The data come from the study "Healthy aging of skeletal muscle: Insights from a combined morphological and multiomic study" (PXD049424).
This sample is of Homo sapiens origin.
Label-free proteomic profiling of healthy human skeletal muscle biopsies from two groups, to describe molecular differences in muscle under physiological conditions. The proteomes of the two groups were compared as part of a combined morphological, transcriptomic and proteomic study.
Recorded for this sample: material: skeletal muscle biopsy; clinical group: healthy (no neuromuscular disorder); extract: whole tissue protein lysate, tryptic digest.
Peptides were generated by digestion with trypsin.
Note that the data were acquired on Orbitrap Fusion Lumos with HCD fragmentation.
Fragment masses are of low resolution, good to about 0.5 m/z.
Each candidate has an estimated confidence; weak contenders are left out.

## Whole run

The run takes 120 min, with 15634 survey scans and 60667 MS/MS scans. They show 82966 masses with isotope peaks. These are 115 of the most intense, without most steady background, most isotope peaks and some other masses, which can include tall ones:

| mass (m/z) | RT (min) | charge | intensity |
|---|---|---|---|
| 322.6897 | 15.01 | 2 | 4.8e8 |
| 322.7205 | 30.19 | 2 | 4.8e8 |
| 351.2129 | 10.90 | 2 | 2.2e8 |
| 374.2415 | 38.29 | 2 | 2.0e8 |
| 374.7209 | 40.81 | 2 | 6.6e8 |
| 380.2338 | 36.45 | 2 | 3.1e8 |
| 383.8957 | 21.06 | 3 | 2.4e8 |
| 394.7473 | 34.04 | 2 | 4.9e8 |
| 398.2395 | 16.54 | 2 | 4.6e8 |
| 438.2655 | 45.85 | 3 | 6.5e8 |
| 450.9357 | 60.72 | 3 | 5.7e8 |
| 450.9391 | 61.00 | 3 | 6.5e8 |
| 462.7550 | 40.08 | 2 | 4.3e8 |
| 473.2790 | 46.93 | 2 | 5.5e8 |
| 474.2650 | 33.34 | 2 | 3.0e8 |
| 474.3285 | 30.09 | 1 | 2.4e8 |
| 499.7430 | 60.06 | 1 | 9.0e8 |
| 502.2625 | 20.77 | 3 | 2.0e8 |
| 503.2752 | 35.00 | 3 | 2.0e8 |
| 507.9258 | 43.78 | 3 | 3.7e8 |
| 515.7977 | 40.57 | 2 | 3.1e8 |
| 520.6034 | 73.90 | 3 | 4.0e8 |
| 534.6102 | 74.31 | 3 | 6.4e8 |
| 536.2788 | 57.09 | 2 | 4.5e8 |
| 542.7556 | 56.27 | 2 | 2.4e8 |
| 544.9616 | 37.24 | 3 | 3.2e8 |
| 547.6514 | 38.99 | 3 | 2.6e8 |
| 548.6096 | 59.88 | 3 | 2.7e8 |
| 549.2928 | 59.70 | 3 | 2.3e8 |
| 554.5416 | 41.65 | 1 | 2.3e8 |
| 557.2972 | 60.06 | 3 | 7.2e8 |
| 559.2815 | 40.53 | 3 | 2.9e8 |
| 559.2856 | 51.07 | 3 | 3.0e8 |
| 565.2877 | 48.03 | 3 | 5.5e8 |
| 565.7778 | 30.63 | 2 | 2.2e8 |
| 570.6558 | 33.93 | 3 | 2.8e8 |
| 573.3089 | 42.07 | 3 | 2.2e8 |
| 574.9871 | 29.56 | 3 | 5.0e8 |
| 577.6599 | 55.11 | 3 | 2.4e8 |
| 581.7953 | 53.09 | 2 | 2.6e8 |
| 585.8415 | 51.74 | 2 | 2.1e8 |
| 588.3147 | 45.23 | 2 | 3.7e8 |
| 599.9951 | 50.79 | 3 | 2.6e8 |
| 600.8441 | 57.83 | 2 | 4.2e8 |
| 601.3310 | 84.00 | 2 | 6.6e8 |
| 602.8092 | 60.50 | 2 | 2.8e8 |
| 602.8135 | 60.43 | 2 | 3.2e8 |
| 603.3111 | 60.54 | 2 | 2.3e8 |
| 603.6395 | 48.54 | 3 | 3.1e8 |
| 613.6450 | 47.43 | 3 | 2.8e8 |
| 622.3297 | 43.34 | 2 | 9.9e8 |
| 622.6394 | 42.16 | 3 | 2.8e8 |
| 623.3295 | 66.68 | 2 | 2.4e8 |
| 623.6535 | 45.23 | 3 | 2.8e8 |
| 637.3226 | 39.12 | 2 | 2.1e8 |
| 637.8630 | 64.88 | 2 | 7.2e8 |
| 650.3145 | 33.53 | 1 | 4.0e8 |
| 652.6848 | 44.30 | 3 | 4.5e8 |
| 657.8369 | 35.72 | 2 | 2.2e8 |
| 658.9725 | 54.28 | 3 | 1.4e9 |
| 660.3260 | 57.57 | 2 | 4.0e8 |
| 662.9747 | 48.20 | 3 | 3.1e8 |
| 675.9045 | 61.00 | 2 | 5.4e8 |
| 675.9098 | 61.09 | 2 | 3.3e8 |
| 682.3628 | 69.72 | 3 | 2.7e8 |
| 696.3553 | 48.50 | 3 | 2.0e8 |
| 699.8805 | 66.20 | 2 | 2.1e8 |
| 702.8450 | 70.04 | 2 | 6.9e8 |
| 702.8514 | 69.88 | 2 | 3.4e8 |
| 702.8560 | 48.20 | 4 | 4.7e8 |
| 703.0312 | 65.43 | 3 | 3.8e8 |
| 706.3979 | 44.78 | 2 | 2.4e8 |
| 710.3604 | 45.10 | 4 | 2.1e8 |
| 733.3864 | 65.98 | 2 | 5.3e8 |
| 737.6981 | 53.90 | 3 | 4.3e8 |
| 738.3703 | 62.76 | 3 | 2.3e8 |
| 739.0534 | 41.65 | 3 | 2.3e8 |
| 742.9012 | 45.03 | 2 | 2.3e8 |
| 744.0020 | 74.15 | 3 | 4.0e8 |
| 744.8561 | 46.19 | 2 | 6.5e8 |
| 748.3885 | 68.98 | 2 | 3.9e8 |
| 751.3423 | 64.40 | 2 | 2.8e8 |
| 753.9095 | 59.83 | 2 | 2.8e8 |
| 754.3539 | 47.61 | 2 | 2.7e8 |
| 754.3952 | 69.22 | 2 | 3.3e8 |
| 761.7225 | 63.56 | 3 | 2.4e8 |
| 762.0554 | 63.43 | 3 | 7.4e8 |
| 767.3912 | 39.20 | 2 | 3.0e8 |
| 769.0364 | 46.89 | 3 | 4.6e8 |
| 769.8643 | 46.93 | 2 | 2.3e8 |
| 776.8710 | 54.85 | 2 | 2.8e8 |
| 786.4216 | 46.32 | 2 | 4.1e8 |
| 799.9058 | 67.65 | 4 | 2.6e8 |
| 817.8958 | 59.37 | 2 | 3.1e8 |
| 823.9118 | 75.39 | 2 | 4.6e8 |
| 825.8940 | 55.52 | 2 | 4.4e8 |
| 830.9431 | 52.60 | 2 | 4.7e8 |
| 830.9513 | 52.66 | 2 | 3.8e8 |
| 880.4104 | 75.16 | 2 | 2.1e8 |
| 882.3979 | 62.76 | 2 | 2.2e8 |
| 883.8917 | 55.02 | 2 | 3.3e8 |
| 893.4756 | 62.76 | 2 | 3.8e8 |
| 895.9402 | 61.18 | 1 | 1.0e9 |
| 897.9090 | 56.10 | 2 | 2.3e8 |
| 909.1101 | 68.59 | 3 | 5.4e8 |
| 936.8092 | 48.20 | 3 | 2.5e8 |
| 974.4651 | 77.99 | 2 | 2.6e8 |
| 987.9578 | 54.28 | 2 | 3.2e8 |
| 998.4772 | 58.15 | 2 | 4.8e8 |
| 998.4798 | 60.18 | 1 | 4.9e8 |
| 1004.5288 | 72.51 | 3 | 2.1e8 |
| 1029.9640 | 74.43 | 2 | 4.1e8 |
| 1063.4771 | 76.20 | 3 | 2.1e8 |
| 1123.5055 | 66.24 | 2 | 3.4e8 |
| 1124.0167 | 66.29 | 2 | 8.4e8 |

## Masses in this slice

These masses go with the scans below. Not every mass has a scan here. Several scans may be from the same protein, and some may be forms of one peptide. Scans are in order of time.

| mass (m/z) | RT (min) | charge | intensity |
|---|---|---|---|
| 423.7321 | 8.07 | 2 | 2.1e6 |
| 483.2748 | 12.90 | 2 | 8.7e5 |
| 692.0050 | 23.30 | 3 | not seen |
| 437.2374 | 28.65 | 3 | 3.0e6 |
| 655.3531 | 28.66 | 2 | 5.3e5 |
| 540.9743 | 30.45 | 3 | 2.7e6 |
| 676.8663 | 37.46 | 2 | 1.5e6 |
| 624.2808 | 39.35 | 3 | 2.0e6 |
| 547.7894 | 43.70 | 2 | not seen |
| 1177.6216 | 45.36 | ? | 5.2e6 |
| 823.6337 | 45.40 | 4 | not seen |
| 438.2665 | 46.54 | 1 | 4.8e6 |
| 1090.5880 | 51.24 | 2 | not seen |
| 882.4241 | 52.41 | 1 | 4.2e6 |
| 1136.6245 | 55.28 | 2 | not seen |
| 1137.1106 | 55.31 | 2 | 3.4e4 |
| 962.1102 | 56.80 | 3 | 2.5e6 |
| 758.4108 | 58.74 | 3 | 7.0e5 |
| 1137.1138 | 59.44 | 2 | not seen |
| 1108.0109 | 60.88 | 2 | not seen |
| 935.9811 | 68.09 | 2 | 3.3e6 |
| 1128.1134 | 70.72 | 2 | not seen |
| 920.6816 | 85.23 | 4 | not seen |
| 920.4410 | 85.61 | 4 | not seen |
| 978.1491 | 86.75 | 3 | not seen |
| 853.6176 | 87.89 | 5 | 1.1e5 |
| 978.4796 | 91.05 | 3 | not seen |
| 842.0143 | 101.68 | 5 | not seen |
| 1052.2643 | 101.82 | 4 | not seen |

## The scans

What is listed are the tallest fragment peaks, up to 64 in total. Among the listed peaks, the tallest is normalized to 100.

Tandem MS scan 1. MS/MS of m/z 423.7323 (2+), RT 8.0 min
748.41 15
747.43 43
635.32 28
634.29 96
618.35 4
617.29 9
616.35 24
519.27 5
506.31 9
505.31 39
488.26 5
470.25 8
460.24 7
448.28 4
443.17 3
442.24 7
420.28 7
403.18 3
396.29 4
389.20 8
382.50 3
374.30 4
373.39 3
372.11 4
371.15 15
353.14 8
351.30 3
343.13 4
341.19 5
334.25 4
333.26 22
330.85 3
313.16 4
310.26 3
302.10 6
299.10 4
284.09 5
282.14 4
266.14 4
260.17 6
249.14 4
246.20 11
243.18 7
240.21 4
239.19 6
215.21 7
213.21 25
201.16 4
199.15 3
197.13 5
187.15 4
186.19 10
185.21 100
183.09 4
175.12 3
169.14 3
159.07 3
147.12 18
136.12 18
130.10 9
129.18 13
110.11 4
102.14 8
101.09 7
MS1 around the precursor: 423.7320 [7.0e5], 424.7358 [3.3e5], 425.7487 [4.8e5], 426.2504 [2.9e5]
Ion assignments: y1 at 147.12, y2 at 246.20, y3 at 333.26, y4 at 448.28, y5 at 505.31, y6 at 634.29, y7 at 747.43, b2 at 213.21, y1-H2O at 129.18, y5-NH3 at 488.26, y6-H2O at 616.35, a2 at 185.21, y5 iso1 at 506.31, y6 iso1 at 635.32, y7 iso1 at 748.41
Suggested sequence: VLEGDSVK [high, 99%]

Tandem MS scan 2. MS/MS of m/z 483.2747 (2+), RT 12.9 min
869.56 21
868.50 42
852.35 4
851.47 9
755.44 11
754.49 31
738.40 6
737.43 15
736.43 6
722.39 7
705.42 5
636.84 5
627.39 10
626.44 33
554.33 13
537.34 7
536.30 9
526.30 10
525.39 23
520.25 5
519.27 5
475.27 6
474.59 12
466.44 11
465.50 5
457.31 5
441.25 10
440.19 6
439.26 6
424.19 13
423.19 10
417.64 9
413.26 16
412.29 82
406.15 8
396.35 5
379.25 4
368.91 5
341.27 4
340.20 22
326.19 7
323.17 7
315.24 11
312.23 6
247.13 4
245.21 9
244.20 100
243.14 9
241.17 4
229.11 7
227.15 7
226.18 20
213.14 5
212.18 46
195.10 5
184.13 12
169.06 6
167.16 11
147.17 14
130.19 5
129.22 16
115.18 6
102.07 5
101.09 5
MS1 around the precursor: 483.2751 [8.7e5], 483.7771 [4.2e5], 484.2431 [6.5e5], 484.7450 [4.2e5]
Ion assignments: y1 at 147.17, y2 at 244.20, y3 at 315.24, y4 at 412.29, y5 at 525.39, y6 at 626.44, y7 at 754.49, y8 at 868.50, b2 at 212.18, b3 at 340.20, b4 at 441.25, b5 at 554.33, b7 at 722.39, y1-H2O at 129.22, y2-H2O at 226.18, y7-H2O at 736.43, y7-NH3 at 737.43, y8-NH3 at 851.47, b2-NH3 at 195.10, b3-NH3 at 323.17, b4-H2O at 423.19, b4-NH3 at 424.19, b5-H2O at 536.30, b7-NH3 at 705.42, a2 at 184.13, a3 at 312.23, parent-H2O 2+ at 474.59, y4 iso1 at 413.26, y5 iso1 at 526.30, y6 iso1 at 627.39, y7-NH3 iso1 at 738.40, y7 iso1 at 755.44, y8-NH3 iso1 at 852.35, y8 iso1 at 869.56
Suggested sequence: PNQTLPAPK [high, 99%]

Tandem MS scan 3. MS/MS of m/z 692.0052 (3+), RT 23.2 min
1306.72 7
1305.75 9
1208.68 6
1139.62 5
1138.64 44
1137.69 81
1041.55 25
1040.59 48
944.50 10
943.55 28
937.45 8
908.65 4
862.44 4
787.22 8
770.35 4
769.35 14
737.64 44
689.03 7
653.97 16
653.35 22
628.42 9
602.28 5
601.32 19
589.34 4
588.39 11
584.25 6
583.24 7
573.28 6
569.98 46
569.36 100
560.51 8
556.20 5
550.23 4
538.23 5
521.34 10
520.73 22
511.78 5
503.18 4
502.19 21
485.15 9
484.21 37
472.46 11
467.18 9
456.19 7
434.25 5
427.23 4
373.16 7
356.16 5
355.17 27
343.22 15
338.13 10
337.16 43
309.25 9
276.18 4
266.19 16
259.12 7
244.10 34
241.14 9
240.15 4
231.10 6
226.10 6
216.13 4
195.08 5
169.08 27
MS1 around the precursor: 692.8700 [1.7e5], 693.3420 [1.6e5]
Ion assignments: y2 at 276.18, y5 at 588.39, y8 at 943.55, y8 2+ at 472.46, y9 at 1040.59, y9 2+ at 520.73, y10 at 1137.69, y10 2+ at 569.36, y11 at 1208.68, y12 at 1305.75, y12 2+ at 653.35, y13 2+ at 689.03, y14 2+ at 737.64, y15 2+ at 787.22, y17 2+ at 908.65, b2 at 259.12, b3 at 373.16, b4 at 502.19, b5 at 601.32, b7 at 769.35, b9 at 937.45, y9-H2O 2+ at 511.78, y10-H2O 2+ at 560.51, b2-H2O at 241.14, b3-H2O at 355.17, b4-H2O at 484.21, b5-H2O at 583.24, a2 at 231.10, a5 at 573.28, b4-H2O iso1 at 485.15, b4 iso1 at 503.18, y5 iso1 at 589.34, b5 iso1 at 602.28, b7 iso1 at 770.35, y8 iso1 at 944.50, y9 iso1 at 1041.55, y10 iso1 at 1138.64, y12 iso1 at 1306.72
Suggested sequence: EENEVPAPAPPPEEPSKEK [high, 99%]

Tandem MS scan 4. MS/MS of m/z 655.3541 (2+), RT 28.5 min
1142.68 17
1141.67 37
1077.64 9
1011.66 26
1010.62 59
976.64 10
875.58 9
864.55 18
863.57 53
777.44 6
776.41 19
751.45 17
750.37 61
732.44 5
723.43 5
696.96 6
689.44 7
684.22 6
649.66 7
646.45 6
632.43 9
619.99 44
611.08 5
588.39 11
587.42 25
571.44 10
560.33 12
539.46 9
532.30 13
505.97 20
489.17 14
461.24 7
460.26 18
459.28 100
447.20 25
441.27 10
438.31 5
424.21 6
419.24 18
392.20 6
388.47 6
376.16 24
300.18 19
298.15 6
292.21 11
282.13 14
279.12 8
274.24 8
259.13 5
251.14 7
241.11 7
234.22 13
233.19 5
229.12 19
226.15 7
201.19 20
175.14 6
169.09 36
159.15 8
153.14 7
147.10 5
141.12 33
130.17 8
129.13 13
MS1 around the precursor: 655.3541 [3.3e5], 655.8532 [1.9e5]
Ion assignments: y1 at 147.10, y2 at 234.22, y4 at 459.28, y5 at 587.42, y6 at 750.37, y7 at 863.57, y8 at 1010.62, y8 2+ at 505.97, y9 at 1141.67, y9 2+ at 571.44, y10 2+ at 619.99, b2 at 169.09, b3 at 300.18, b4 at 447.20, b5 at 560.33, b6 at 723.43, y1-H2O at 129.13, y4-H2O at 441.27, y6-H2O at 732.44, b3-H2O at 282.13, a2 at 141.12, a4 at 419.24, a5 at 532.30, parent-H2O 2+ at 646.45, y4 iso1 at 460.26, y5 iso1 at 588.39, y6 iso1 at 751.45, y7 iso1 at 864.55, y8 iso1 at 1011.66, y9 iso1 at 1142.68
Suggested sequence: APMFIYKPQSK [high, 99%]

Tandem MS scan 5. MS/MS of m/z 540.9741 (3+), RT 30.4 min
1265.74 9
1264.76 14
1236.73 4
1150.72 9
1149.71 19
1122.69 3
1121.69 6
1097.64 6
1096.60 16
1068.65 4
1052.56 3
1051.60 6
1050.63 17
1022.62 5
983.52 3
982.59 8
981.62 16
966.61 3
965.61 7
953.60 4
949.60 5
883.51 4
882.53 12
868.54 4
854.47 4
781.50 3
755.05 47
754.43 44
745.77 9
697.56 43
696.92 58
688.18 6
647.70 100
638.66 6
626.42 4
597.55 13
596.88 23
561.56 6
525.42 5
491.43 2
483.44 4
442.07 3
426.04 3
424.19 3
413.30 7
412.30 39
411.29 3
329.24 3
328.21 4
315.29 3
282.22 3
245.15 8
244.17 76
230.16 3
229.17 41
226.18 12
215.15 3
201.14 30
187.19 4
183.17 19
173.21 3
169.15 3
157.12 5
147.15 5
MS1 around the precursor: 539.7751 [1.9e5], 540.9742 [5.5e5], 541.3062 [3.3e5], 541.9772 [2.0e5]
Against scan 2, this peptide measures about 655.37 Da heavier. Shared peaks include that scan's y1, y2, y3, y4, y5, y6 and y8. Moved by the same mass: scan 2's b4 to 1096.60 (b10 here).
Ion assignments: y1 at 147.15, y2 at 244.17, y3 at 315.29, y4 at 412.30, y5 at 525.42, y6 at 626.42, y8 at 868.54, y9 at 965.61, y9 2+ at 483.44, y10 at 1121.69, y10 2+ at 561.56, y12 2+ at 647.70, y13 2+ at 696.92, b2 at 229.17, b3 at 328.21, b10 at 1096.60, y2-H2O at 226.18, b4-H2O at 411.29, a2 at 201.14, y14-H2O 2+ or y14-NH3 2+ at 745.77, y7 or y14 2+ at 754.43, y4 iso1 at 413.30, y9 iso1 at 966.61, b10 iso1 at 1097.64, y10 iso1 at 1122.69
Suggested sequence: LDVTARPNQTLPAPK [high, 99%]

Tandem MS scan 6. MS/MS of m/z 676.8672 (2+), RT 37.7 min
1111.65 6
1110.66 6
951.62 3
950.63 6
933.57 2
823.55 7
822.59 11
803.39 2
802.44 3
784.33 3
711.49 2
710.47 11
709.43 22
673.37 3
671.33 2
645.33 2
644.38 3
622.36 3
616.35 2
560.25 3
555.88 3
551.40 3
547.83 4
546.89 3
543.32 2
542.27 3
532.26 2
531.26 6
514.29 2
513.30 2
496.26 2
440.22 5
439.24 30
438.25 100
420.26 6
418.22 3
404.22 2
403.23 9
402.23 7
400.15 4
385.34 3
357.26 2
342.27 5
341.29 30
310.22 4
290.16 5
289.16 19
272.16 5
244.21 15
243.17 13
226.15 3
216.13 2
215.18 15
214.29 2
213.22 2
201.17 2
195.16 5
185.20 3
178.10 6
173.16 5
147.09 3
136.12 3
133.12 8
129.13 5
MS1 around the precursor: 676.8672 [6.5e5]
Ion assignments: y1 at 147.09, y2 at 244.21, y3 at 341.29, y4 at 438.25, y5 at 551.40, y6 at 622.36, y7 at 709.43, y8 at 822.59, y9 at 950.63, y10 at 1110.66, y10 2+ at 555.88, b2 at 243.17, b3 at 403.23, b4 at 531.26, b5 at 644.38, b7 at 802.44, y1-H2O at 129.13, y4-H2O at 420.26, y9-NH3 at 933.57, b3-H2O at 385.34, b4-H2O at 513.30, b7-H2O at 784.33, a2 at 215.18, a5 at 616.35, b3 iso1 at 404.22, y4 iso1 at 439.24, b4 iso1 at 532.26, y7 iso1 at 710.47, b7 iso1 at 803.39, y8 iso1 at 823.55, y9 iso1 at 951.62
Suggested sequence: LEC[Carbamidomethyl]QISAIPPPK [high, 99%]

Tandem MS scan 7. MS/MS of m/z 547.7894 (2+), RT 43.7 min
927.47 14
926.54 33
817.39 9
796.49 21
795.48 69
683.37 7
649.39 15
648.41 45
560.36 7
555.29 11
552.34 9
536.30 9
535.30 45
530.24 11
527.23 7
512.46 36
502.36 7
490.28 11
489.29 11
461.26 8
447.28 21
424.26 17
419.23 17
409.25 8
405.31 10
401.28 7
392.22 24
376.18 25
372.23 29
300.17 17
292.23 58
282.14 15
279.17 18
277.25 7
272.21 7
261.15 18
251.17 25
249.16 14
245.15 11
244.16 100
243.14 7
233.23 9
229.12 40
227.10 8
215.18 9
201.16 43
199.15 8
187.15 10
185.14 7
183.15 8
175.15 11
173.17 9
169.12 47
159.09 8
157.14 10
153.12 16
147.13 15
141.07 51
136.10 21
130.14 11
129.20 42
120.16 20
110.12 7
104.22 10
Relative to scan 4, the neutral mass is about 215.13 Da lighter. Shared peaks include scan 4's b2, b3, b4 and b5. Shifted by that mass: scan 4's y4 to 244.16 (y2 here), y5 to 372.23 (y3 here), y6 to 535.30 (y4 here), y7 to 648.41 (y5 here), y8 to 795.48 (y6 here).
Ion assignments: y1 at 147.13, y2 at 244.16, y3 at 372.23, y4 at 535.30, y5 at 648.41, y6 at 795.48, y7 at 926.54, y8 2+ at 512.46, b2 at 169.12, b3 at 300.17, b4 at 447.28, b5 at 560.36, y1-H2O at 129.20, y2-NH3 at 227.10, b3-H2O at 282.14, a2 at 141.07, a3 at 272.21, a4 at 419.23, M immonium at 104.22, F immonium at 120.16, Y immonium at 136.10, y4 iso1 at 536.30, y5 iso1 at 649.39, y6 iso1 at 796.49, y7 iso1 at 927.47
Suggested sequence: APMFIYKPQ [high, 99%]

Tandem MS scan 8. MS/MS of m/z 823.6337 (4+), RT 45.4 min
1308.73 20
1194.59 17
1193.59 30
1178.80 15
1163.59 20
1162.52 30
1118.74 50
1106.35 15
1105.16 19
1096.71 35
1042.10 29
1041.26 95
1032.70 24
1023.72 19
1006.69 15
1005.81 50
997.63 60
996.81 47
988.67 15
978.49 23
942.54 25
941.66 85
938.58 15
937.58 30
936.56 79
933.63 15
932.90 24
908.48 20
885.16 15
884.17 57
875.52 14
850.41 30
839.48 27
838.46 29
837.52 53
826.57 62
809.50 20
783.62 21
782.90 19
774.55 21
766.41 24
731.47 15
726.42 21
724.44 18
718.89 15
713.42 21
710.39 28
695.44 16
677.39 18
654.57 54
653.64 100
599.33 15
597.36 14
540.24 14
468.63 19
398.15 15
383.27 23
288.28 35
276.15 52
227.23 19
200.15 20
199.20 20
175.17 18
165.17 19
Ion assignments: y1 at 175.17, y3 at 383.27, y5 at 599.33, y6 at 713.42, y7 at 850.41, y8 at 978.49, y10 at 1193.59, y11 at 1308.73, y12 2+ at 718.89, y14 2+ at 782.90, y15 2+ at 826.57, y17 2+ at 941.66, y18 2+ at 1005.81, y20 2+ at 1105.16, y21 2+ at 1178.80, b2 at 227.23, b7 at 695.44, b8 at 766.41, b9 at 837.52, b10 at 936.56, b7-H2O at 677.39, a2 at 199.20, a9 at 809.50, y16 2+ or b18-H2O 2+ at 884.17, y19 2+ or b21-H2O 2+ at 1041.26, b9 iso1 at 838.46, b10 iso1 at 937.58, y10 iso1 at 1194.59
Suggested sequence: LLGPQN[Deamidated]AAAVFQAQDDSGAQDSQQHNSEHAR [low, 60%]; else LLGPQ[Deamidated]NAAAVFQAQDDSGAQDSQQHNSEHAR [very low, 30%]
Localization is not certain.

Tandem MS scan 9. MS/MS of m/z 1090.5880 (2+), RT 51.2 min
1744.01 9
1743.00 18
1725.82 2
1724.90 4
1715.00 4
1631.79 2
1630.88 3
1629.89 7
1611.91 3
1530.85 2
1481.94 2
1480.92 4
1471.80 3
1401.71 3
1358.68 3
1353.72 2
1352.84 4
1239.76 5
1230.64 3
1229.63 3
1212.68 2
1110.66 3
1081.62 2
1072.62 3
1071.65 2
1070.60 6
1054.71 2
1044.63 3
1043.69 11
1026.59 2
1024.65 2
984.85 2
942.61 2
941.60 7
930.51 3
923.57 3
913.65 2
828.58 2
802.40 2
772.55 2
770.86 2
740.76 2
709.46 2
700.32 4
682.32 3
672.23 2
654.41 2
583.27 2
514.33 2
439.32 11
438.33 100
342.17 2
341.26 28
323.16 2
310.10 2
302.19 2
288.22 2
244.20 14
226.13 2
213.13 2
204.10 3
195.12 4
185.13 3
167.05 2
Against scan 6, this peptide measures about 827.44 Da heavier. Recurring here: scan 6's y2, y3, y4, y7 and y10. Moved by the same mass: scan 6's b2 to 1070.60 (b10 here), b3 to 1230.64 (b11 here), b4 to 1358.68 (b12 here), b5 to 1471.80 (b13 here), b7 to 1629.89 (b15 here).
Ion assignments: y2 at 244.20, y3 at 341.26, y4 at 438.33, y7 at 709.46, y10 at 1110.66, y11 at 1239.76, y12 at 1352.84, y13 at 1480.92, b2 at 213.13, b5 at 514.33, b7 at 700.32, b9 at 941.60, b10 at 1070.60, b11 at 1230.64, b12 at 1358.68, b13 at 1471.80, b15 at 1629.89, b16 at 1743.00, y2-H2O at 226.13, b2-H2O at 195.12, b7-H2O at 682.32, b9-H2O at 923.57, b11-H2O at 1212.68, b15-H2O at 1611.91, b16-H2O at 1724.90, a2 at 185.13, a9 at 913.65, a14 at 1530.85, a16 at 1715.00, y4 iso1 at 439.32, b9 iso1 at 942.61, b10 iso1 at 1071.65, y12 iso1 at 1353.72, y13 iso1 at 1481.94, b15 iso1 at 1630.88, b16-H2O iso1 at 1725.82, b16 iso1 at 1744.01
Suggested sequence: VLEGDSVKLEC[Carbamidomethyl]QISAIPPPK [high, 99%]

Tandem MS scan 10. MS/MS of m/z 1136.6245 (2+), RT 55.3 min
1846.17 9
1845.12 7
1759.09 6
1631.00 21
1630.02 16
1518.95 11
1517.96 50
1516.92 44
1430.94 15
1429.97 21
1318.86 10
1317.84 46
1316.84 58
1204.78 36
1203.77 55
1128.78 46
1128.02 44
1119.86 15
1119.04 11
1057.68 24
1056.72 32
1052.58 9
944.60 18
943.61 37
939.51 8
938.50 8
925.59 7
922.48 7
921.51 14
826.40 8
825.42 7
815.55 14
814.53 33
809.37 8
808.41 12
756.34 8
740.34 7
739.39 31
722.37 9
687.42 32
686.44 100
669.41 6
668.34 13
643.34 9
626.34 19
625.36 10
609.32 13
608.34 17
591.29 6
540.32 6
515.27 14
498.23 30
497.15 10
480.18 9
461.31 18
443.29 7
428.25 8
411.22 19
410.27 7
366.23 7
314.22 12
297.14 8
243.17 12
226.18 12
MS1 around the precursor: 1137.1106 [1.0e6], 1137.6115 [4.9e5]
Ion assignments: y5 at 461.31, y7 at 686.44, y8 at 814.53, y9 at 943.61, y10 at 1056.72, y11 at 1203.77, y12 at 1316.84, y13 at 1429.97, y14 at 1516.92, y15 at 1630.02, y17 at 1845.12, b2 at 243.17, b3 at 314.22, b4 at 428.25, b5 at 515.27, b6 at 643.34, b7 at 756.34, y5-H2O at 443.29, y7-H2O at 668.34, y9-H2O at 925.59, b2-NH3 at 226.18, b3-NH3 at 297.14, b4-H2O at 410.27, b4-NH3 at 411.22, b5-H2O at 497.15, b5-NH3 at 498.23, b6-H2O at 625.36, b6-NH3 at 626.34, b7-NH3 at 739.39, b8-H2O at 825.42, b8-NH3 at 826.40, b9-H2O at 938.50, b9-NH3 at 939.51, b10-NH3 at 1052.58, parent-H2O 2+ at 1128.02, y7 iso1 at 687.42, b7-NH3 iso1 at 740.34, y8 iso1 at 815.55, y9 iso1 at 944.60, y10 iso1 at 1057.68, y11 iso1 at 1204.78, y12 iso1 at 1317.84, y13 iso1 at 1430.94, y14 iso1 at 1517.96, y17 iso1 at 1846.17
Suggested sequence: QNANSQLSILFIEKPQGGTVK [high, 99%]

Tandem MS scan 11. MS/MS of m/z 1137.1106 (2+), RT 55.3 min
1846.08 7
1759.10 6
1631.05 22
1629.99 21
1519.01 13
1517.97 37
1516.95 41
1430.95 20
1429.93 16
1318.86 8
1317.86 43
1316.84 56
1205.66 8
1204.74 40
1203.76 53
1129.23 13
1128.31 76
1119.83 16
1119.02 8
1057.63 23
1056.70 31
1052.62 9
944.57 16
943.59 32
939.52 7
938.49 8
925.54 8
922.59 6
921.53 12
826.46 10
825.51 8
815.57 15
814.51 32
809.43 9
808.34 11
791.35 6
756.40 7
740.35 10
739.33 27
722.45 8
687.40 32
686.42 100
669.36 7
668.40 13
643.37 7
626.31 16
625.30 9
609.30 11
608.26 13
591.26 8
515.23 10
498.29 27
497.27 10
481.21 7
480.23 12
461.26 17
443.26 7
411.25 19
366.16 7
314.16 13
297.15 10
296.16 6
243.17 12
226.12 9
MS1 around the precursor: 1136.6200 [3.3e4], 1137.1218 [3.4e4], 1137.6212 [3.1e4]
Ion assignments: y5 at 461.26, y7 at 686.42, y8 at 814.51, y9 at 943.59, y10 at 1056.70, y11 at 1203.76, y12 at 1316.84, y13 at 1429.93, y14 at 1516.95, y15 at 1629.99, b2 at 243.17, b3 at 314.16, b5 at 515.23, b6 at 643.37, b7 at 756.40, y5-H2O at 443.26, y7-H2O at 668.40, y9-H2O at 925.54, b2-NH3 at 226.12, b3-H2O at 296.16, b3-NH3 at 297.15, b4-NH3 at 411.25, b5-H2O at 497.27, b5-NH3 at 498.29, b6-H2O at 625.30, b6-NH3 at 626.31, b7-NH3 at 739.33, b8-H2O at 825.51, b8-NH3 at 826.46, b9-H2O at 938.49, b10-NH3 at 1052.62, y7 iso1 at 687.40, b7-NH3 iso1 at 740.35, y8 iso1 at 815.57, y9 iso1 at 944.57, y10 iso1 at 1057.63, y11 iso1 at 1204.74, y12 iso1 at 1317.86, y14 iso1 at 1517.97, y15 iso1 at 1631.05
Suggested sequence: QNANSQLSILFIEKPQGGTVK with an M+1 precursor [low, 60%]

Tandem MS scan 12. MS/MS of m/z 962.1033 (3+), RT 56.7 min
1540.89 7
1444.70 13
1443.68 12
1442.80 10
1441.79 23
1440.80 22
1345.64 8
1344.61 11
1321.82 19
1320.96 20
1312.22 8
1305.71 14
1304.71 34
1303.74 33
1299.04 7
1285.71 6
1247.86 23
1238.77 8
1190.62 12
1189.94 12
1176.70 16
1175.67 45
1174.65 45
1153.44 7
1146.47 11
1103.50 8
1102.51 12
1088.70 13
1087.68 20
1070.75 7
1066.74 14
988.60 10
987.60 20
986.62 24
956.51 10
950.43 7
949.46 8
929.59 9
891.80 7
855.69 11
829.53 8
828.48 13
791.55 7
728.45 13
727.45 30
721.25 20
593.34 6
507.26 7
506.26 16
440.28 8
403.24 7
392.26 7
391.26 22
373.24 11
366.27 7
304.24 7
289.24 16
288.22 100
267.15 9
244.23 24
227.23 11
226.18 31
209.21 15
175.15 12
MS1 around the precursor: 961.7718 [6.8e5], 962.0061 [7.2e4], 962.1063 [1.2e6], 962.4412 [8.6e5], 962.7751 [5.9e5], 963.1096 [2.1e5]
Ion assignments: none
Suggested sequence: unidentified

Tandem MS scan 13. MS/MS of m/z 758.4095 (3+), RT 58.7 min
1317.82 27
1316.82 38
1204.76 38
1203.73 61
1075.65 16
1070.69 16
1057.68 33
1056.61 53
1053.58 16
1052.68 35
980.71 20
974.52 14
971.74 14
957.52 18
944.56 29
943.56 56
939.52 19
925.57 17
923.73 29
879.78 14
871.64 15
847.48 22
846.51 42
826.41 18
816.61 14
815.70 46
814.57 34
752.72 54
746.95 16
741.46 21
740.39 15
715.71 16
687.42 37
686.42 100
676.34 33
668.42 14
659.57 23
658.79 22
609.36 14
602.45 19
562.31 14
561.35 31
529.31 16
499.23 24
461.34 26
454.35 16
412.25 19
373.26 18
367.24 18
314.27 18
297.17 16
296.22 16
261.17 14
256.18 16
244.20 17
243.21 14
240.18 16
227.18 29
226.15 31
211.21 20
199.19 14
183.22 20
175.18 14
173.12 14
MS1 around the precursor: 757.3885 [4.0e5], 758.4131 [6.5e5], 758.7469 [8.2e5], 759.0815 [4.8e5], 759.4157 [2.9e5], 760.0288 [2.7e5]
Compared with scan 10, this peptide measures about 0.97 Da heavier. Shared peaks include that scan's b3, y5, y7, y8, y9, y10, y11 and y12.
Ion assignments: y5 at 461.34, y7 at 686.42, y8 at 814.57, y9 at 943.56, y10 at 1056.61, y10 2+ at 529.31, y11 at 1203.73, y11 2+ at 602.45, y12 at 1316.82, y12 2+ at 658.79, y13 2+ at 715.71, y15 2+ at 815.70, y16 2+ at 879.78, y18 2+ at 980.71, b2 at 243.21, b3 at 314.27, b9 at 957.52, b10 at 1070.69, b11 2+ at 609.36, y7-H2O at 668.42, y9-H2O at 925.57, y18-H2O 2+ at 971.74, b2-NH3 at 226.15, b3-H2O at 296.22, b4-NH3 at 412.25, b5-NH3 at 499.23, b7-NH3 at 740.39, b8-H2O at 826.41, b9-H2O at 939.52, parent-H2O 3+ at 752.72, y7 iso1 at 687.42, y9 iso1 at 944.56, y10 iso1 at 1057.68, y11 iso1 at 1204.76, y12 iso1 at 1317.82
Suggested sequence: QNAN[Deamidated]SQLSILFIEKPQGGTVK [medium, 75%]; else QN[Deamidated]ANSQLSILFIEKPQGGTVK [very low, 15%]; else QNANSQ[Deamidated]LSILFIEKPQGGTVK [very low, 5%]
Localization is not certain.

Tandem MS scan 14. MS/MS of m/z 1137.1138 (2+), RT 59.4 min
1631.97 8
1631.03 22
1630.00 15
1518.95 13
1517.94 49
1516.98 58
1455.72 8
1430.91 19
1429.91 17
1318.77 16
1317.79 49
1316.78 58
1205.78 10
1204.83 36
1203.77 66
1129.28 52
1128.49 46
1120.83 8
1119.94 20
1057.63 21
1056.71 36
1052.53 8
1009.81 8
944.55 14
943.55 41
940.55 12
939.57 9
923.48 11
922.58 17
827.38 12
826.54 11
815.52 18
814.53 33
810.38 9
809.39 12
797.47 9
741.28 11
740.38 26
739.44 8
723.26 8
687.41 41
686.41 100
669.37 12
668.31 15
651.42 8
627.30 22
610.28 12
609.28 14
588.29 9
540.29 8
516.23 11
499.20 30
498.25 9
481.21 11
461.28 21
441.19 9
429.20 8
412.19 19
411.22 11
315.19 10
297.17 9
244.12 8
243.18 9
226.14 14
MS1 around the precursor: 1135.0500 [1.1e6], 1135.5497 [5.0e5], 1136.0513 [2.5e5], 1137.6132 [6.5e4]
Ion assignments: y5 at 461.28, y7 at 686.41, y8 at 814.53, y9 at 943.55, y10 at 1056.71, y11 at 1203.77, y12 at 1316.78, y13 at 1429.91, y14 at 1516.98, y15 at 1630.00, b2 at 244.12, b3 at 315.19, b4 at 429.20, b5 at 516.23, y8-NH3 at 797.47, b2-H2O at 226.14, b3-H2O at 297.17, b4-H2O at 411.22, b4-NH3 at 412.19, b5-H2O at 498.25, b5-NH3 at 499.20, b6-NH3 at 627.30, b7-H2O at 739.44, b7-NH3 at 740.38, b8-H2O at 826.54, b8-NH3 at 827.38, b9-H2O at 939.57, b9-NH3 at 940.55, b10-H2O at 1052.53, parent-H2O 2+ at 1128.49, y7 iso1 at 687.41, b7-NH3 iso1 at 741.28, y8 iso1 at 815.52, y9 iso1 at 944.55, y10 iso1 at 1057.63, y11 iso1 at 1204.83, y12 iso1 at 1317.79, y13 iso1 at 1430.91, y14 iso1 at 1517.94
Suggested sequence: QN[Deamidated]ANSQLSILFIEKPQGGTVK [low, 50%]; else Q[Deamidated]NANSQLSILFIEKPQGGTVK [very low, 35%]; else QNAN[Deamidated]SQLSILFIEKPQGGTVK [very low, 10%]
Localization is not certain.

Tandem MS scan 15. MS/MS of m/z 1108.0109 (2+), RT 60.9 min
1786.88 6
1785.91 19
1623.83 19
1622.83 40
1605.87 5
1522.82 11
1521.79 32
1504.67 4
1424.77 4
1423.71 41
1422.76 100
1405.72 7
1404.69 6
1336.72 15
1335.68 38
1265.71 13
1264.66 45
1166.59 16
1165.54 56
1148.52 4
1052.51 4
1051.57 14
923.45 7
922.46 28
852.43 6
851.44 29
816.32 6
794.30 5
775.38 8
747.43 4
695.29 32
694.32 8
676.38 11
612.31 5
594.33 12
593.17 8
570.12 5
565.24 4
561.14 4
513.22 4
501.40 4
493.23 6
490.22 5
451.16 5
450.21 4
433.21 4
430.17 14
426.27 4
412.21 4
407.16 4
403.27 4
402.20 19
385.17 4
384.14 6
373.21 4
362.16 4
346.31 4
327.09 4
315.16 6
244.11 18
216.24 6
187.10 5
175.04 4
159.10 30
Ion assignments: y1 at 175.04, y4 at 493.23, y5 at 594.33, y6 at 695.29, y7 at 794.30, y8 at 851.44, y9 at 922.46, y10 at 1051.57, y11 at 1165.54, y12 at 1264.66, y13 at 1335.68, y14 at 1422.76, y15 at 1521.79, y16 at 1622.83, y17 at 1785.91, b2 at 187.10, b3 at 244.11, b4 at 430.17, b5 at 593.17, b6 at 694.32, y3-NH3 at 373.21, y11-NH3 at 1148.52, y14-NH3 at 1405.72, y15-NH3 at 1504.67, y16-NH3 at 1605.87, b4-H2O at 412.21, b6-H2O at 676.38, b7-H2O at 775.38, a3 at 216.24, a4 at 402.20, a5 at 565.24, y10 iso1 at 1052.51, y11 iso1 at 1166.59, y12 iso1 at 1265.71, y13 iso1 at 1336.72, y14 iso1 at 1423.71, y15 iso1 at 1522.82, y16 iso1 at 1623.83, y17 iso1 at 1786.88
Suggested sequence: DAGWYTVSAVNEAGVTTCNTR [high, 99%]

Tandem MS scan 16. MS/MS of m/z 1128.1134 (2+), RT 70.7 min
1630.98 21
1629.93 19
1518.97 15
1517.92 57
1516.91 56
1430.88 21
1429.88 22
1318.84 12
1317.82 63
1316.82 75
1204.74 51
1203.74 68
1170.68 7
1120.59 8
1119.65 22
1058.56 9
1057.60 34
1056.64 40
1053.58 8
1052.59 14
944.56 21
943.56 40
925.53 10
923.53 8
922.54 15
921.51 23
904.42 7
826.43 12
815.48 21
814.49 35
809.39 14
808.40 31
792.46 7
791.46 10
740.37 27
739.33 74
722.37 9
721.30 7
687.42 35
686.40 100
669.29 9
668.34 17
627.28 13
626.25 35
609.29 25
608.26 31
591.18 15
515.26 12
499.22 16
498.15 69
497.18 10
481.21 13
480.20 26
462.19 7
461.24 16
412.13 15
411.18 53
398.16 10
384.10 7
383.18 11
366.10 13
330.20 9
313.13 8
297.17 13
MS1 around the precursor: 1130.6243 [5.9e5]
Compared with scan 10, this peptide measures about 17.02 Da lighter. Recurring here: scan 10's y8, y9, y10, y11, y12, y13, y14 and y15. Moved by the same mass: scan 10's b3 to 297.17, b4 to 411.18, b5 to 498.15, b6 to 626.25, b7 to 739.33.
Ion assignments: y5 at 461.24, y7 at 686.40, y8 at 814.49, y9 at 943.56, y10 at 1056.64, y11 at 1203.74, y12 at 1316.82, y13 at 1429.88, y14 at 1516.91, y15 at 1629.93, b3 at 297.17, b4 at 411.18, b5 at 498.15, b6 at 626.25, b7 at 739.33, b8 at 826.43, b10 at 1052.59, y3-NH3 at 330.20, y7-H2O at 668.34, y9-H2O at 925.53, b5-H2O at 480.20, b6-H2O at 608.26, b7-H2O at 721.30, b7-NH3 at 722.37, b8-H2O at 808.40, b9-H2O at 921.51, a4 at 383.18, b4 iso1 at 412.13, b5 iso1 at 499.22, b6 iso1 at 627.28, y7-H2O iso1 at 669.29, y7 iso1 at 687.42, b7 iso1 at 740.37, y8 iso1 at 815.48, y9 iso1 at 944.56, b10 iso1 at 1053.58, y10 iso1 at 1057.60, y11 iso1 at 1204.74, y12 iso1 at 1317.82, y13 iso1 at 1430.88, y14 iso1 at 1517.92, y15 iso1 at 1630.98
Suggested sequence: [Gln->pyro-Glu]-QNANSQLSILFIEKPQGGTVK [fairly high, 90%]

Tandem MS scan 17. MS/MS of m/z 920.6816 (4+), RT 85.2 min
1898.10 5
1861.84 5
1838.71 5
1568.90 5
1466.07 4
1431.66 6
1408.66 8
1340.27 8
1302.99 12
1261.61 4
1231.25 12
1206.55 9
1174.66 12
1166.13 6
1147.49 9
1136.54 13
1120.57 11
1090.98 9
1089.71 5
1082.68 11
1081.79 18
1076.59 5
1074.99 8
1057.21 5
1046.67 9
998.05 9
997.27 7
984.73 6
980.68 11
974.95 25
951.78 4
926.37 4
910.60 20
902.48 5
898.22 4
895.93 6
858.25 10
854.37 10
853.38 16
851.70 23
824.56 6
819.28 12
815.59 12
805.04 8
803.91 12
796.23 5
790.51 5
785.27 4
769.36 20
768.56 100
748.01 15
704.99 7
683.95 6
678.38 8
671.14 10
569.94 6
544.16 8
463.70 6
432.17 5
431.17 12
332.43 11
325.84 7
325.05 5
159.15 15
Ion assignments: none
Suggested sequence: unassigned

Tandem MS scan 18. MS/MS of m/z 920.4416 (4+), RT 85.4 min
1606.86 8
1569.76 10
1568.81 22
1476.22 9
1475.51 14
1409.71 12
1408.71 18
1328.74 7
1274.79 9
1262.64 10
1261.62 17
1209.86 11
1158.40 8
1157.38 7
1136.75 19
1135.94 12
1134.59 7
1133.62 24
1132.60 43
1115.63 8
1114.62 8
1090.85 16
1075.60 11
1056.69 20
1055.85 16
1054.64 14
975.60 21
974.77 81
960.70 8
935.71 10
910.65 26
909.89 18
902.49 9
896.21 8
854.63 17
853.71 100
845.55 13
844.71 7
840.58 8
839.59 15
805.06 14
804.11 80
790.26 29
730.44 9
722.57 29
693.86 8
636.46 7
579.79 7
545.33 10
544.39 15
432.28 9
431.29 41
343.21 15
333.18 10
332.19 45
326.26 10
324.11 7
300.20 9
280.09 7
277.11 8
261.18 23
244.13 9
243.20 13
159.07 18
Ion assignments: y2 at 261.18, y3 at 332.19, y4 at 431.29, y5 at 544.39, y6 at 730.44, y7 at 845.55, y9 at 1075.60, y10 at 1132.60, y11 at 1261.62, y12 at 1408.71, y13 at 1568.81, b2 at 343.21, b7 at 902.49, b11 2+ at 579.79, b12 2+ at 636.46, b13 2+ at 693.86, b14 2+ at 722.57, b15 at 1606.86, b15 2+ at 804.11, b16 2+ at 853.71, b17 2+ at 909.89, b18 2+ at 974.77, b19 2+ at 1055.85, b20 2+ at 1135.94, b21 2+ at 1209.86, b26 2+ at 1475.51, y2-H2O at 243.20, y10-H2O at 1114.62, b2-NH3 at 326.26, W immonium at 159.07, y4 iso1 at 432.28, y10 iso1 at 1133.62, y11 iso1 at 1262.64, y12 iso1 at 1409.71, y13 iso1 at 1569.76
Suggested sequence: WRPPDHIGAAGLDGYVLEYC[Carbamidomethyl]FEGTEDWIVANK [high, 99%]

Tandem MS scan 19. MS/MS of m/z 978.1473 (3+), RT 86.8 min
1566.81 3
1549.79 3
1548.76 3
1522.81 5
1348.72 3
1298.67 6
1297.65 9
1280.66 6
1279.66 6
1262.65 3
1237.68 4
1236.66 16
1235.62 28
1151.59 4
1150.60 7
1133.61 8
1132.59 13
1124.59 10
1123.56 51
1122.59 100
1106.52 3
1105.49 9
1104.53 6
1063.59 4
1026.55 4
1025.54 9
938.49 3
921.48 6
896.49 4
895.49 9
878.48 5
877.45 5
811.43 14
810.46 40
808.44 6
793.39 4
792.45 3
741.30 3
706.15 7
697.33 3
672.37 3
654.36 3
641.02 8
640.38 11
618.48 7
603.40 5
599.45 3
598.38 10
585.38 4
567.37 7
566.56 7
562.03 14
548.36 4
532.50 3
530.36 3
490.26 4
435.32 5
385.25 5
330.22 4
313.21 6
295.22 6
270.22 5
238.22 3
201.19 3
Ion assignments: y4 at 435.32, y5 at 598.38, y7 at 810.46, y8 at 938.49, y9 at 1025.54, y10 at 1122.59, y10 2+ at 562.03, y11 at 1235.62, y11 2+ at 618.48, y12 at 1348.72, y14 at 1522.81, b2 at 201.19, b7 at 808.44, b8 at 895.49, b10 at 1063.59, b11 at 1150.60, b12 at 1297.65, b13 2+ at 706.15, y7-H2O at 792.45, y8-NH3 at 921.48, y10-H2O at 1104.53, y10-NH3 at 1105.49, b4-H2O at 385.25, b5-H2O at 548.36, b8-H2O at 877.45, b8-NH3 at 878.48, b11-H2O at 1132.59, b12-H2O at 1279.66, b15-H2O at 1566.81, y5 iso1 at 599.45, y7 iso1 at 811.43, b8 iso1 at 896.49, y9 iso1 at 1026.55, y10-NH3 iso1 at 1106.52, y10 iso1 at 1123.56, b11 iso1 at 1151.59, y11 iso1 at 1236.66, b12 iso1 at 1298.67
Suggested sequence: VTTTYNQSPASFLSSILPSQPDYNSSK [high, 99%]

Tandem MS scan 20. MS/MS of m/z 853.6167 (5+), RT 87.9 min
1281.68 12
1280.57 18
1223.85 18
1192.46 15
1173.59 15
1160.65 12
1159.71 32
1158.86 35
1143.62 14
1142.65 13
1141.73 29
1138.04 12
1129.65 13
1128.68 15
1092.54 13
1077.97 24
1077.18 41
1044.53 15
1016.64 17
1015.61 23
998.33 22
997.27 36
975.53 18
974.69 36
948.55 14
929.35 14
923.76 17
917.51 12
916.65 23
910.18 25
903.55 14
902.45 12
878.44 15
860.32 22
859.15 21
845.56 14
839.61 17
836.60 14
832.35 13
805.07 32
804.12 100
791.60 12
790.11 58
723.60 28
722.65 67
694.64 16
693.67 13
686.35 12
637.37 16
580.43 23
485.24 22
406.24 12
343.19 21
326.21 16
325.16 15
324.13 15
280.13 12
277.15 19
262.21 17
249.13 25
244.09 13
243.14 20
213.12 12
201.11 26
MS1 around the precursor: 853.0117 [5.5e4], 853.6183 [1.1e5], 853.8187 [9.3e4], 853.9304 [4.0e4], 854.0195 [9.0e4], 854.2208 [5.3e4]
Ion assignments: y2 at 262.21, y7 at 845.56, y8 at 916.65, y9 at 1015.61, y10 at 1128.68, y15 2+ at 859.15, y16 2+ at 923.76, y17 2+ at 997.27, y18 2+ at 1077.18, y19 2+ at 1158.86, b2 at 343.19, b7 at 902.45, b14 2+ at 722.65, b15 2+ at 804.12, b17 2+ at 910.18, b18 2+ at 974.69, b2-NH3 at 326.21, y8 iso1 at 917.51, y9 iso1 at 1016.64, y10 iso1 at 1129.65
Suggested sequence: WRPPDHIGAAGLDGYVLEYC[Carbamidomethyl]FEGTEDWIVANKDLIDK with an M+1 precursor [fairly high, 85%]

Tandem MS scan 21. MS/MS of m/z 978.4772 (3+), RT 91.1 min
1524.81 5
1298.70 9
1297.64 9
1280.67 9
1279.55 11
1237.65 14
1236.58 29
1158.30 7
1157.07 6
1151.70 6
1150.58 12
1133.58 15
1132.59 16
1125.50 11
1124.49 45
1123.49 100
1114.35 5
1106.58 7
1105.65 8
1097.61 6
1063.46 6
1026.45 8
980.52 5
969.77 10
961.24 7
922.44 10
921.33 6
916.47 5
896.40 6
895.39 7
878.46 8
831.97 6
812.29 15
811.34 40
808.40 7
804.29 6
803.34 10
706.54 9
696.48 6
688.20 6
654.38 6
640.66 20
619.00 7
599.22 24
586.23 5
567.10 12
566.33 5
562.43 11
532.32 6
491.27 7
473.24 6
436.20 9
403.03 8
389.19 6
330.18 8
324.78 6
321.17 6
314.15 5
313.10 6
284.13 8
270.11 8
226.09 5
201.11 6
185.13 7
Relative to scan 19, the neutral mass is about 0.99 Da heavier. The peaks in common include scan 19's b2, b7, b8, b10, b11, b12 and y10 2+.
Ion assignments: y3 at 321.17, y4 at 436.20, y5 at 599.22, y7 at 811.34, y9 at 1026.45, y10 at 1123.49, y10 2+ at 562.43, y11 at 1236.58, y11 2+ at 619.00, b2 at 201.11, b5 at 566.33, b7 at 808.40, b8 at 895.39, b10 at 1063.46, b11 at 1150.58, b12 at 1297.64, y8-H2O at 921.33, y8-NH3 at 922.44, b3-H2O at 284.13, b8-NH3 at 878.46, b11-H2O at 1132.59, b12-H2O at 1279.55, y7 iso1 at 812.29, y10 iso1 at 1124.49, b11 iso1 at 1151.70, y11 iso1 at 1237.65, b12-H2O iso1 at 1280.67
Suggested sequence: VTTTYNQSPASFLSSILPSQPDYN[Deamidated]SSK [high, 98%]

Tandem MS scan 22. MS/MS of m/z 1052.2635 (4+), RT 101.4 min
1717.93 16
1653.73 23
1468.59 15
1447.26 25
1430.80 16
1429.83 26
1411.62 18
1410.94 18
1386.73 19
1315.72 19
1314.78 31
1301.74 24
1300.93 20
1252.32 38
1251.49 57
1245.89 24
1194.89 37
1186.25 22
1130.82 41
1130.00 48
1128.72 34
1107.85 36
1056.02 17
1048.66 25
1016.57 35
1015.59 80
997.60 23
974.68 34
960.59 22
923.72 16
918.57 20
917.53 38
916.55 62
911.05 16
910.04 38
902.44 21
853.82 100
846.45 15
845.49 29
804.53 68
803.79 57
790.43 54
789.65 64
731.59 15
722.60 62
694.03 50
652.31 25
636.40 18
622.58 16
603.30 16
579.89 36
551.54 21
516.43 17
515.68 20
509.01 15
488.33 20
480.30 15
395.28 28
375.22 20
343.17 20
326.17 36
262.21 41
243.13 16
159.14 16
Relative to scan 18, this peptide measures about 527.29 Da heavier. Recurring here: that scan's b12 2+, b13 2+, b14 2+, b15 2+, b16 2+, b17 2+, b18 2+ and b19 2+.
Ion assignments: y2 at 262.21, y3 at 375.22, y4 at 488.33, y5 at 603.30, y6 at 731.59, y7 at 845.49, y8 at 916.55, y9 at 1015.59, y10 at 1128.72, y11 at 1314.78, y12 at 1429.83, y16 2+ at 923.72, y18 2+ at 1048.66, y19 2+ at 1130.00, y20 2+ at 1194.89, y21 2+ at 1251.49, y22 2+ at 1300.93, y24 2+ at 1410.94, y25 2+ at 1468.59, b2 at 343.17, b5 at 652.31, b6 2+ at 395.28, b7 at 902.44, b8 2+ at 480.30, b9 2+ at 515.68, b10 2+ at 551.54, b11 2+ at 579.89, b12 2+ at 636.40, b13 at 1386.73, b13 2+ at 694.03, b14 2+ at 722.60, b15 2+ at 803.79, b16 2+ at 853.82, b17 2+ at 910.04, b18 2+ at 974.68, b19 2+ at 1056.02, b20 2+ at 1107.85, b22 2+ at 1245.89, y9-H2O at 997.60, b2-NH3 at 326.17, W immonium at 159.14, y7 iso1 at 846.45, y8 iso1 at 917.53, y9 iso1 at 1016.57, y11 iso1 at 1315.72, y12 iso1 at 1430.80
Suggested sequence: WRPPDHIGAAGLDGYVLEYCFEGTEDWIVANKDLIDK [high, 99%]

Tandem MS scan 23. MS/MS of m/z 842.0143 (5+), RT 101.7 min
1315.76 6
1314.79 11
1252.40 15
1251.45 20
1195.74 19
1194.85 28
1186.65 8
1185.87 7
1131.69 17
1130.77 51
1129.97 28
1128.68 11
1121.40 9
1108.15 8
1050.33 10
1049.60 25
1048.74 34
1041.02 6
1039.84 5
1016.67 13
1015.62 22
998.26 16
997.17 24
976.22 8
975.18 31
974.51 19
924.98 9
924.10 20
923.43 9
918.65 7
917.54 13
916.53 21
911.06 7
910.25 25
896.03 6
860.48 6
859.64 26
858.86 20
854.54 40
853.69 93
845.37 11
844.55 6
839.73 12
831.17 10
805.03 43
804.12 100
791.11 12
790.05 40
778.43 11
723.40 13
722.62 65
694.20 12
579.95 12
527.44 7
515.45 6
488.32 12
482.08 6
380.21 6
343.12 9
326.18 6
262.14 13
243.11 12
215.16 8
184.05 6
The same neutral mass as scan 22, at another charge and at about the same time. Recurring here: that scan's y9, y10, y11, y16 2+, y18 2+, y19 2+, y20 2+ and y21 2+.
Ion assignments: y2 at 262.14, y4 at 488.32, y7 at 845.37, y8 at 916.53, y9 at 1015.62, y10 at 1128.68, y11 at 1314.79, y15 2+ at 858.86, y16 2+ at 923.43, y17 2+ at 997.17, y18 2+ at 1048.74, y19 2+ at 1129.97, y20 2+ at 1194.85, y21 2+ at 1251.45, b2 at 343.12, b11 2+ at 579.95, b14 2+ at 722.62, b15 2+ at 804.12, b16 2+ at 853.69, b17 2+ at 910.25, b18 2+ at 974.51, b2-NH3 at 326.18, y8 iso1 at 917.54, y9 iso1 at 1016.67, y11 iso1 at 1315.76
Suggested sequence: WRPPDHIGAAGLDGYVLEYCFEGTEDWIVANKDLIDK [high, 99%]

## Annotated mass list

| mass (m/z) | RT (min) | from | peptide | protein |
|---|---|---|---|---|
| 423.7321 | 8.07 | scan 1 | VLEGDSVK | MYOT |
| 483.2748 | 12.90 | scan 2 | PNQTLPAPK | MYOT |
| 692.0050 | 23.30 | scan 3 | EENEVPAPAPPPEEPSKEK | MYBPC1 |
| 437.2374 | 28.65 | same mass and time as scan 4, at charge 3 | APMFIYKPQSK | MYOT |
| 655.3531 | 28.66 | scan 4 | APMFIYKPQSK | MYOT |
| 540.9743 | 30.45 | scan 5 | LDVTARPNQTLPAPK | MYOT |
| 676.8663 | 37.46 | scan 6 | LEC[Carbamidomethyl]QISAIPPPK | MYOT |
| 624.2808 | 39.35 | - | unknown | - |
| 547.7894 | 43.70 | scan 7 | APMFIYKPQ | MYOT |
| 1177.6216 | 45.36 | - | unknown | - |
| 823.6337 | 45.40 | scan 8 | LLGPQN[Deamidated]AAAVFQAQDDSGAQDSQQHNSEHAR (site uncertain) | MYOT |
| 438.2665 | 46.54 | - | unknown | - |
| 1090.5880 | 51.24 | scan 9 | VLEGDSVKLEC[Carbamidomethyl]QISAIPPPK | MYOT |
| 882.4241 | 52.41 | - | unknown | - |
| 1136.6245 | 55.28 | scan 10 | QNANSQLSILFIEKPQGGTVK | MYBPC1 |
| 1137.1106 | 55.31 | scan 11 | QNANSQLSILFIEKPQGGTVK with an M+1 precursor (uncertain) | MYBPC1, if the peptide is right |
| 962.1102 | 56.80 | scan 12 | unknown | - |
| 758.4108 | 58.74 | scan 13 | QNAN[Deamidated]SQLSILFIEKPQGGTVK (site uncertain) | MYBPC1 |
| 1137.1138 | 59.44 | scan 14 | QN[Deamidated]ANSQLSILFIEKPQGGTVK (site uncertain) | MYBPC1 |
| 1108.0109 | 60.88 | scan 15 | DAGWYTVSAVNEAGVTTCNTR | MYOT |
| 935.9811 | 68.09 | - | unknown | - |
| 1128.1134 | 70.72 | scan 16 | [Gln->pyro-Glu]-QNANSQLSILFIEKPQGGTVK | MYBPC1 |
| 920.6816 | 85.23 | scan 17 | unknown | - |
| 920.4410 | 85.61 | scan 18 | WRPPDHIGAAGLDGYVLEYC[Carbamidomethyl]FEGTEDWIVANK | a variant or close relative of MYBPC1 |
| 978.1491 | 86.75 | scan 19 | VTTTYNQSPASFLSSILPSQPDYNSSK | MYOT |
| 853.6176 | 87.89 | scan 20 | WRPPDHIGAAGLDGYVLEYC[Carbamidomethyl]FEGTEDWIVANKDLIDK with an M+1 precursor | a variant or close relative of MYBPC1 |
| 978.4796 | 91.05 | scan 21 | VTTTYNQSPASFLSSILPSQPDYN[Deamidated]SSK | MYOT |
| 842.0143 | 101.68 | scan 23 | WRPPDHIGAAGLDGYVLEYCFEGTEDWIVANKDLIDK | a variant or close relative of MYBPC1 |
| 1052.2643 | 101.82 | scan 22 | WRPPDHIGAAGLDGYVLEYCFEGTEDWIVANKDLIDK | a variant or close relative of MYBPC1 |

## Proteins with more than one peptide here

- Scans 1, 2, 4, 5, 6, 7, 8, 9, 15, 19 and 21: 10 peptides of Myotilin (MYOT, Q9UBF9). These scans cover residues 85-111, 189-219, 348-358, 360-379 and 417-452 of its 498 residues.
- Scans 3, 10, 13, 14, 16, 18, 20, 22 and 23: 4 peptides of Myosin-binding protein C, slow-type (MYBPC1, Q00872) or of its close relatives. Scan 11 may belong here too.